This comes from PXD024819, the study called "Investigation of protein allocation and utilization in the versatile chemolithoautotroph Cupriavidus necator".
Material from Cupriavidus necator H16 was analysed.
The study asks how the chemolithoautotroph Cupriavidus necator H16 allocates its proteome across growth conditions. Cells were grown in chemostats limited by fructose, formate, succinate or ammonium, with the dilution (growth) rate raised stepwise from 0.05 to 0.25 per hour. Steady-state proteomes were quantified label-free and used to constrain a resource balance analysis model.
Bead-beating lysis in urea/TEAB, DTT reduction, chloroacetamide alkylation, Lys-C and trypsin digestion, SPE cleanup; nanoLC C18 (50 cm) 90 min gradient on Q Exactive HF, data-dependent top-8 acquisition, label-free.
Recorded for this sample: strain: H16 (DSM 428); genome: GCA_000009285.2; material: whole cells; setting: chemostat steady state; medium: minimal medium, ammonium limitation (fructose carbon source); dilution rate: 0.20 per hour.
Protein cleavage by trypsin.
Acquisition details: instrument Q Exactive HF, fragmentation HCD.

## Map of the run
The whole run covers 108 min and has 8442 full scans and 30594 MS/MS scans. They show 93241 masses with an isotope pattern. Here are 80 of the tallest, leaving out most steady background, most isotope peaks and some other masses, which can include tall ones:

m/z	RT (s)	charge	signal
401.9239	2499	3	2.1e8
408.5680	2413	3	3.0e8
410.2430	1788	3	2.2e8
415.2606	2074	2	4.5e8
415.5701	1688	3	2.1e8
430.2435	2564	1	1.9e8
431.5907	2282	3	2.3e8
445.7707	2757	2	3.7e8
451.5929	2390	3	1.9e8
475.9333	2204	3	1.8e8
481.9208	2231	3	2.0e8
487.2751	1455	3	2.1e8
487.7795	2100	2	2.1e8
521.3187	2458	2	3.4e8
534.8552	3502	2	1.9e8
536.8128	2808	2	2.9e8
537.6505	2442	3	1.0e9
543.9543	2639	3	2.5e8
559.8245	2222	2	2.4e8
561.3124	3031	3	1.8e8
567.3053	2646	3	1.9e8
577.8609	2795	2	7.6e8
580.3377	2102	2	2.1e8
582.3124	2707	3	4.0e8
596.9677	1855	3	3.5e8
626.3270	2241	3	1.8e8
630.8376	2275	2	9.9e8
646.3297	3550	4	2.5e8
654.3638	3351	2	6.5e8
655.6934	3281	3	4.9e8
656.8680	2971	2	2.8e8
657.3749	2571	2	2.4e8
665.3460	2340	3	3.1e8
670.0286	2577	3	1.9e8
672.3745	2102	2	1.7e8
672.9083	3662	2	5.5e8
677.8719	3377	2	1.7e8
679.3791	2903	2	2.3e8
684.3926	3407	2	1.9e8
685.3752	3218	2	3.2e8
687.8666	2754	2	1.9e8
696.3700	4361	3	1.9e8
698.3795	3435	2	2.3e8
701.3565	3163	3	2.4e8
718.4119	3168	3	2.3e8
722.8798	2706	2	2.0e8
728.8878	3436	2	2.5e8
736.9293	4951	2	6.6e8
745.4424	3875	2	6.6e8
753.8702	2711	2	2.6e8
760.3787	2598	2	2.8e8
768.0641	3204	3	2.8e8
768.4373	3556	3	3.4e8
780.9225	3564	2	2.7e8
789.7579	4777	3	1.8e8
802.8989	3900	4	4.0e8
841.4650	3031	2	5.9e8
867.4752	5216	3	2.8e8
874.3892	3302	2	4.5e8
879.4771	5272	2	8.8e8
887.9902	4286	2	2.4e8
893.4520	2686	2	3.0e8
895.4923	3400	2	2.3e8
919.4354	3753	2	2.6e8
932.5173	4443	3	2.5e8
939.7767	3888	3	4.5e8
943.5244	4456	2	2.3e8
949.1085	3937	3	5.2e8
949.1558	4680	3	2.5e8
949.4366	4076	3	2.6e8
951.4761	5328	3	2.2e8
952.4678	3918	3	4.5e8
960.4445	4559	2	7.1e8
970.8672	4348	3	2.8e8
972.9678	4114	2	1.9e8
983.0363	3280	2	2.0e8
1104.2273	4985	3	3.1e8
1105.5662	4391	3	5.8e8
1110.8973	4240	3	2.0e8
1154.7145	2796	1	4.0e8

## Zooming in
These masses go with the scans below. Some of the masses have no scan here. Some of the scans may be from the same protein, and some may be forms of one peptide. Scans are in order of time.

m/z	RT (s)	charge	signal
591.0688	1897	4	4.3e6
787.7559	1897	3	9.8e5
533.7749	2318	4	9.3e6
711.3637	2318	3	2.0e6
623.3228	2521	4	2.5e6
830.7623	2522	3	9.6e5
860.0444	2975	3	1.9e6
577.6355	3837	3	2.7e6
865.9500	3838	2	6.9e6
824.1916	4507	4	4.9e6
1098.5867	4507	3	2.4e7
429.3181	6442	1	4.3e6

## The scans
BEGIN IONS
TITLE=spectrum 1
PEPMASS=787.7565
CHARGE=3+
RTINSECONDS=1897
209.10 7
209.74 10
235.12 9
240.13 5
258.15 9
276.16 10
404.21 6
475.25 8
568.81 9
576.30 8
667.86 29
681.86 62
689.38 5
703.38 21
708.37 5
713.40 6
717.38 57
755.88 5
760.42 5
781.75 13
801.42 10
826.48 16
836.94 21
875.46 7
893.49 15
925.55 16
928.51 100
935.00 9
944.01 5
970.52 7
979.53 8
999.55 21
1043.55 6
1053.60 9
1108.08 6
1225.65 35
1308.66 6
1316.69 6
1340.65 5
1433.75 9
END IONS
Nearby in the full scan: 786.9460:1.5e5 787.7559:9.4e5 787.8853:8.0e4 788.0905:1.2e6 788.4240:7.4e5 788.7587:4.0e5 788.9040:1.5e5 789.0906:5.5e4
Call: GRVLEGTIVQGDHAPAALTAQEK
Certainty: near certain
Close rivals: n/a
Annotated peaks: 928.51 y9, 681.86 b13++, 717.38 b14++, 1225.65 b12, 836.94 b17++, 999.55 y10, 826.48 b8, 925.55 b9, 893.49 b18++, 781.75 p-H2O+++, 801.42 b16++, 276.16 y2, 935.00 b19-H2O++, 568.81 y11++, 1053.60 b10, 1433.75 b14, 258.15 y2-H2O, 576.30 y5, 979.53 b20++, 475.25 y4, 970.52 b20-H2O++, 209.10 int(HA), 875.46 y17++, 713.40 b7, 1308.66 y13, 1108.08 b22++, 1043.55 b21++, 404.21 y3, 708.37 b14-H2O++, 944.01 b19++, 240.13 int(APA), 760.42 y7, 689.38 y6

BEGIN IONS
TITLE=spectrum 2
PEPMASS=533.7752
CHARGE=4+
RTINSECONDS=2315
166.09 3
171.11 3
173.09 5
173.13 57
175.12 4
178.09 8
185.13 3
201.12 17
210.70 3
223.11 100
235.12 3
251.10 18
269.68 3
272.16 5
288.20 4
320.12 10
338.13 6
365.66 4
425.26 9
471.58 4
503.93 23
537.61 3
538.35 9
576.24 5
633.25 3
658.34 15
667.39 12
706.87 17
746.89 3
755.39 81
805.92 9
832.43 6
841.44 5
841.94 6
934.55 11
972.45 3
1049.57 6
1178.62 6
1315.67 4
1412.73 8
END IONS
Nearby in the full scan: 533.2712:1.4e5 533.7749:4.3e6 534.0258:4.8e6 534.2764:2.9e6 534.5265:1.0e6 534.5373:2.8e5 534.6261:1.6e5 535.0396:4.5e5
Call: SYSIATPPHEDGPIELHIR
Certainty: near certain
Close rivals: n/a
Annotated peaks: 223.11 a2, 755.39 y13++, 173.13 int(SI-CO), 503.93 y13+++, 251.10 b2, 706.87 y12++, 201.12 int(SI), 658.34 y11++, 667.39 y5, 934.55 y8, 320.12 b3-H2O, 538.35 y4, 425.26 y3, 805.92 y14++, 1412.73 y12, 1178.62 y10, 1049.57 y9, 832.43 y15-H2O++, 338.13 b3, 841.94 y15++ iso1, 173.09 int(AT), 841.44 y15++, 576.24 int(PPHED), 272.16 int(SIA), 175.12 y1, 1315.67 y11, 288.20 y2, 471.58 y12+++, 185.13 int(IA), 269.68 y4++, 235.12 int(PH), 537.61 y14+++

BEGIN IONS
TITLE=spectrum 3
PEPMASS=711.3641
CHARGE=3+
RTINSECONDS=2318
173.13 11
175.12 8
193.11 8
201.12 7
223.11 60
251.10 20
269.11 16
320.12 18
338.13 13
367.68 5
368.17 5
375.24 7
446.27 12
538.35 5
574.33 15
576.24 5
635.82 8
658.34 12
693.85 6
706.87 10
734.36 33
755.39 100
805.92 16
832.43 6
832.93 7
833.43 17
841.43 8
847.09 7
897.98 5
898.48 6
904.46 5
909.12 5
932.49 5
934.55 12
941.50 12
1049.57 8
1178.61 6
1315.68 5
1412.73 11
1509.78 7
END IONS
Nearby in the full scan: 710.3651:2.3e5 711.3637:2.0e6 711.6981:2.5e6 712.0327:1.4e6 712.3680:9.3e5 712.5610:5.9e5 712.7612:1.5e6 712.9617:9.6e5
The same neutral mass as scan 2, at another charge and at about the same time. Recurring here: that scan's y10, y11, y11++, y12, y12++, y13++, y14++ and y15++.
Call: SYSIATPPHEDGPIELHIR
Certainty: near certain
Close rivals: n/a
Annotated peaks: 755.39 y13++, 223.11 a2, 251.10 b2, 320.12 b3-H2O, 805.92 y14++, 338.13 b3, 934.55 y8, 941.50 y17++, 658.34 y11++, 173.13 int(SI-CO), 1412.73 y12, 706.87 y12++, 175.12 y1, 841.43 y15++, 1049.57 y9, 201.12 int(SI), 1509.78 y13, 832.93 y15-NH3++, 898.48 y16++ iso1, 832.43 y15-H2O++, 1178.61 y10, 897.98 y16++, 932.49 y17-H2O++, 1315.68 y11, 538.35 y4, 576.24 int(PPHED)
Probably co-isolated: HMVLAAAETHPDIPIVLHQDHGSSPAVC[Carbamidomethyl]QASIR/5 at m/z 712.36, with 269.11 b2, 368.17 b3, 375.24 y3, 446.27 y4, 574.33 y5, 734.36 y6, 833.43 y7, 904.46 y8

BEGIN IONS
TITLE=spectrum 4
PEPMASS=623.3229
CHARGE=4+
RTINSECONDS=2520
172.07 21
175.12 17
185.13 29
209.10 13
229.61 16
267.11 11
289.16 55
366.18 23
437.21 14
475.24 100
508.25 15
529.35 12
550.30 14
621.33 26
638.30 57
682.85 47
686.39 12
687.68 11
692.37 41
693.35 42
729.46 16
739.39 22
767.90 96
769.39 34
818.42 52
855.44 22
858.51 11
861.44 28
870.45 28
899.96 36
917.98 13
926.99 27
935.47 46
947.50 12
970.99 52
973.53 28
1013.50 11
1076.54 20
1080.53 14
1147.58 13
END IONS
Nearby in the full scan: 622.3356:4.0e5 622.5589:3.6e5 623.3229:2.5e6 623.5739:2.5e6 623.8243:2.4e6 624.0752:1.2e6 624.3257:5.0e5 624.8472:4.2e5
Call: AIVEHAAYTGIQRPMTLYWGGR
Certainty: near certain
Close rivals: n/a
Annotated peaks: 475.24 y4, 767.90 y13++, 638.30 y5, 289.16 y3, 818.42 y14++, 970.99 y17++, 682.85 y11++, 935.47 y16++, 693.35 y18+++, 692.37 b7, 899.96 y15++, 769.39 y20+++, 185.13 b2, 870.45 b16++, 861.44 b16-H2O++, 926.99 b17++, 621.33 b6, 366.18 int(VEH), 855.44 b8, 739.39 y12++, 175.12 y1, 229.61 y4-NH3++, 1080.53 y9, 437.21 int(VEHA), 550.30 b5, 209.10 int(HA), 917.98 b17-H2O++, 267.11 int(EH), 1013.50 b10

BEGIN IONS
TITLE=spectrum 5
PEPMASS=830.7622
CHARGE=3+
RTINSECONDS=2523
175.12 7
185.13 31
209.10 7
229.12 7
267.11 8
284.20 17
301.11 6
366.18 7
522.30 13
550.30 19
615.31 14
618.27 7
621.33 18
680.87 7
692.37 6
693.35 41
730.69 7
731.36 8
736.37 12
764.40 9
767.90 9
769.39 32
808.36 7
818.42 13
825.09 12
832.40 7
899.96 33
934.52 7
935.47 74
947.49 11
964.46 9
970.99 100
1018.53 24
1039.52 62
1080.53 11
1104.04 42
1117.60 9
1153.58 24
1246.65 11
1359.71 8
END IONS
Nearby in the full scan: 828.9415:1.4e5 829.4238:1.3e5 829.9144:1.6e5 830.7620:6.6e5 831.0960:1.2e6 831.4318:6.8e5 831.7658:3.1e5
Same neutral mass as scan 4, at another charge and at about the same time. Shared peaks include that scan's y1, y9, y13++, y14++, y15++, y16++, y17++ and y20+++.
Call: AIVEHAAYTGIQRPMTLYWGGR
Certainty: very likely
Close rivals: n/a
Annotated peaks: 970.99 y17++, 935.47 y16++, 1039.52 y18++, 1104.04 y19++, 899.96 y15++, 769.39 y20+++, 185.13 b2, 1153.58 y20++, 550.30 b5, 621.33 b6, 284.20 b3, 522.30 a5, 818.42 y14++, 736.37 y19+++, 825.09 p-NH3+++, 1080.53 y9, 767.90 y13++, 267.11 int(EH), 209.10 int(HA), 175.12 y1, 366.18 int(VEH), 229.12 int(VE), 692.37 b7

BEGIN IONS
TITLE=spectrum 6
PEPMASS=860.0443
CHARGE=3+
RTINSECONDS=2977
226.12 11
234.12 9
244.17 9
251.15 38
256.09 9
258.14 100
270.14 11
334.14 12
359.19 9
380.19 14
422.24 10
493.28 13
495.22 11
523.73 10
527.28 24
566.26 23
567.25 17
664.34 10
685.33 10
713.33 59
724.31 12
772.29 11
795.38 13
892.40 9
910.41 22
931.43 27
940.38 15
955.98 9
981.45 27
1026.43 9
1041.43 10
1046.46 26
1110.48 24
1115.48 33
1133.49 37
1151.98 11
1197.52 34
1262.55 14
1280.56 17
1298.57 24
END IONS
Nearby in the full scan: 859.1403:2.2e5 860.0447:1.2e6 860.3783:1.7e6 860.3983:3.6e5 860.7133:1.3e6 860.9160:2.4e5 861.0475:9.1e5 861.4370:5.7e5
Call: LHEDAFFADSFTSEADMHPATPAA
Certainty: near certain
Close rivals: n/a
Annotated peaks: 258.14 y3, 713.33 b6, 251.15 b2, 1133.49 b10, 1197.52 y12, 1115.48 b10-H2O, 981.45 y10, 931.43 b8, 1046.46 b9, 1298.57 y13, 527.28 y6, 1110.48 y11, 566.26 b5, 910.41 y9, 567.25 b10++, 1280.56 b11, 380.19 b3, 1262.55 b11-H2O, 795.38 y8, 334.14 int(DAF), 495.22 b4, 1151.98 b21-H2O++, 270.14 int(PAT), 664.34 y7, 523.73 b9++, 685.33 a6, 359.19 y4, 892.40 y9-H2O, 1026.43 b18++

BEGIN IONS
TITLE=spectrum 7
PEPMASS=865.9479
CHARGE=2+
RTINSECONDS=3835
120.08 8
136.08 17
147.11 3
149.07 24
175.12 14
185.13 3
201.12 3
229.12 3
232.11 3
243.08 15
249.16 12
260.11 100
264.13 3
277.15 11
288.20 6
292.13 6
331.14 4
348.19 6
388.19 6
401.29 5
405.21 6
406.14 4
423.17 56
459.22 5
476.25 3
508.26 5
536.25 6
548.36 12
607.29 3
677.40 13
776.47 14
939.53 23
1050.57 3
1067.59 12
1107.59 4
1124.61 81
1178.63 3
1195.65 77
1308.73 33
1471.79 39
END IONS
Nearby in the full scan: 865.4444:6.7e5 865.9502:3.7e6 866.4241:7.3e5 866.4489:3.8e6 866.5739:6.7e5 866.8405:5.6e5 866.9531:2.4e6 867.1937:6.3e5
Call: MQYLAGQYVEFLLR
Certainty: near certain
Close rivals: n/a
Annotated peaks: 260.11 b2, 1124.61 y9, 1195.65 y10, 423.17 b3, 1471.79 y12, 1308.73 y11, 939.53 y7, 136.08 Y immonium, 243.08 b2-NH3, 776.47 y6, 175.12 y1, 677.40 y5, 249.16 int(YL-CO), 548.36 y4, 1067.59 y8, 277.15 int(YL), 120.08 F immonium, 405.21 int(QYL), 292.13 int(QY), 348.19 int(YLA), 288.20 y2, 536.25 b4, 401.29 y3, 508.26 a4, 406.14 b3-NH3, 1107.59 y9-NH3, 476.25 int(QYLA), 232.11 a2, 229.12 int(VE), 607.29 b5, 264.13 int(QY-CO), 201.12 int(VE-CO), 1178.63 y10-NH3, 1050.57 y8-NH3, 185.13 int(LA)

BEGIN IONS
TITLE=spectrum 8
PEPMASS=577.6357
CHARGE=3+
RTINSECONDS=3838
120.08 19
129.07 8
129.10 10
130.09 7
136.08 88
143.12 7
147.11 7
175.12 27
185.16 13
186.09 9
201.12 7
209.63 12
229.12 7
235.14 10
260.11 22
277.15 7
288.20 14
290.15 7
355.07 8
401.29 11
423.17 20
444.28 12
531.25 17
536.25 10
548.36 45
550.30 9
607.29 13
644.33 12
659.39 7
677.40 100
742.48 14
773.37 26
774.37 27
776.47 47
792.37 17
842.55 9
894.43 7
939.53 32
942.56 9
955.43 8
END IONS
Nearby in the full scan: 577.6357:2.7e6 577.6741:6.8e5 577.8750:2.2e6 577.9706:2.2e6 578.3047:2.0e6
The same neutral mass as scan 7, at another charge and at about the same time. Recurring here: that scan's b5, y1, y2, y3, y4, y5, y6 and y7.
Call: MQYLAGQYVEFLLR
Certainty: near certain
Close rivals: n/a
Annotated peaks: 677.40 y5, 136.08 Y immonium, 776.47 y6, 548.36 y4, 939.53 y7, 175.12 y1, 260.11 b2, 423.17 b3, 120.08 F immonium, 792.37 b7, 288.20 y2, 607.29 b5, 401.29 y3, 536.25 b4, 186.09 int(GQ), 955.43 b8, 129.07 int(AG), 201.12 int(VE-CO), 659.39 y5-H2O, 229.12 int(VE), 277.15 int(YL)

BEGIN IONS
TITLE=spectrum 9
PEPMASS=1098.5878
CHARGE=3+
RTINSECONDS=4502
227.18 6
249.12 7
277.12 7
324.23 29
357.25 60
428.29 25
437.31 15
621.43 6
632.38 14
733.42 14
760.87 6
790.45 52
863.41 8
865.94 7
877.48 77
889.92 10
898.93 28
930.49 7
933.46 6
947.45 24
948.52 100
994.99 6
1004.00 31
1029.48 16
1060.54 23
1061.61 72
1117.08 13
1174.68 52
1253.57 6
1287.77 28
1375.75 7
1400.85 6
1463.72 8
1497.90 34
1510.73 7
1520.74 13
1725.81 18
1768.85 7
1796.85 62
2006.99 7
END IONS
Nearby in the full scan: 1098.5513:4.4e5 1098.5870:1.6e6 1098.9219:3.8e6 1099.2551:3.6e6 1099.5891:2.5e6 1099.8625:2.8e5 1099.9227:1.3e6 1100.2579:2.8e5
Call: FEGPLGSFFLREESEAPIILLASGTGFAPIK
Certainty: near certain
Close rivals: n/a
Annotated peaks: 948.52 y10, 877.48 y9, 1061.61 y11, 1796.85 b16, 357.25 y3, 1174.68 y12, 790.45 y8, 1497.90 y15, 1004.00 b18++, 324.23 int(PII), 898.93 b16++, 1287.77 y13, 428.29 y4, 947.45 b17++, 1060.54 b19++, 1725.81 b15, 437.31 int(PIIL), 733.42 y7, 632.38 y6, 1117.08 b20++, 889.92 b16-H2O++, 863.41 b15++, 2006.99 b18, 249.12 a2, 277.12 b2, 1375.75 y26++, 1768.85 a16, 621.43 int(PIILLA), 994.99 b18-H2O++, 227.18 int(II), 1400.85 y14

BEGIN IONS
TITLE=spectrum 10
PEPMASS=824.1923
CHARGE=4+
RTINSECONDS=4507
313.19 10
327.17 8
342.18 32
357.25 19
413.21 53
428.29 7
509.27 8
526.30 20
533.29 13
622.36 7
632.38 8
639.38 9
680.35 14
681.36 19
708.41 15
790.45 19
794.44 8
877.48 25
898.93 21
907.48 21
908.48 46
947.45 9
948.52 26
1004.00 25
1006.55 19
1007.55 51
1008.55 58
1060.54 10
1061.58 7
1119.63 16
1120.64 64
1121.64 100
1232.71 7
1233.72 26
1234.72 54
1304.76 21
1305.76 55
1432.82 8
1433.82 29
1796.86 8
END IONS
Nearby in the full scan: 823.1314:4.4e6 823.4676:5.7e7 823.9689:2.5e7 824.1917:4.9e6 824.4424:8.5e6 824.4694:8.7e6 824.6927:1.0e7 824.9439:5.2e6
Same neutral mass as scan 9, in a different charge state and at about the same time. Recurring here: that scan's b18++, b19++, y3, y4, y6, y8, y9 and y10.
Call: FEGPLGSFFLREESEAPIILLASGTGFAPIK
Certainty: very likely
Close rivals: n/a
Annotated peaks: 948.52 y10, 1004.00 b18++, 877.48 y9, 898.93 b16++, 1006.55 y29+++, 790.45 y8, 357.25 y3, 1060.54 b19++, 947.45 b17++, 1796.86 b16, 632.38 y6, 428.29 y4
Probably co-isolated: NVQAILVNIFGGIMR/2 at m/z 822.97, with 342.18 b3, 413.21 b4, 526.30 b5, 533.29 y5, 639.38 b6, 680.35 y6, 907.48 y8, 1119.63 y10, 1232.71 y11

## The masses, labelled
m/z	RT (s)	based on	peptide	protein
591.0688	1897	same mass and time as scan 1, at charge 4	GRVLEGTIVQGDHAPAALTAQEK	2-Polyprenylphenol hydroxylase (Q0K7C2)
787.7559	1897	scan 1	GRVLEGTIVQGDHAPAALTAQEK	2-Polyprenylphenol hydroxylase (Q0K7C2)
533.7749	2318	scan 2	SYSIATPPHEDGPIELHIR	2-Polyprenylphenol hydroxylase (Q0K7C2)
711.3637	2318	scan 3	SYSIATPPHEDGPIELHIR	2-Polyprenylphenol hydroxylase (Q0K7C2)
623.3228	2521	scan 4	AIVEHAAYTGIQRPMTLYWGGR	2-Polyprenylphenol hydroxylase (Q0K7C2)
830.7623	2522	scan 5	AIVEHAAYTGIQRPMTLYWGGR	2-Polyprenylphenol hydroxylase (Q0K7C2)
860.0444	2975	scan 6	LHEDAFFADSFTSEADMHPATPAA	2-Polyprenylphenol hydroxylase (Q0K7C2)
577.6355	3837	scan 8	MQYLAGQYVEFLLR	2-Polyprenylphenol hydroxylase (Q0K7C2)
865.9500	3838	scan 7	MQYLAGQYVEFLLR	2-Polyprenylphenol hydroxylase (Q0K7C2)
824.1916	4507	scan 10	FEGPLGSFFLREESEAPIILLASGTGFAPIK	2-Polyprenylphenol hydroxylase (Q0K7C2)
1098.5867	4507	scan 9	FEGPLGSFFLREESEAPIILLASGTGFAPIK	2-Polyprenylphenol hydroxylase (Q0K7C2)
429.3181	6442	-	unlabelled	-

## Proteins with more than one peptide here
- Scans 1, 2, 3, 4, 5, 6, 7, 8, 9 and 10: 6 peptides of 2-Polyprenylphenol hydroxylase (H16_A3024, Q0K7C2). These scans cover residues 47-69, 130-143, 149-167, 196-248 and 329-352 of its 352 residues.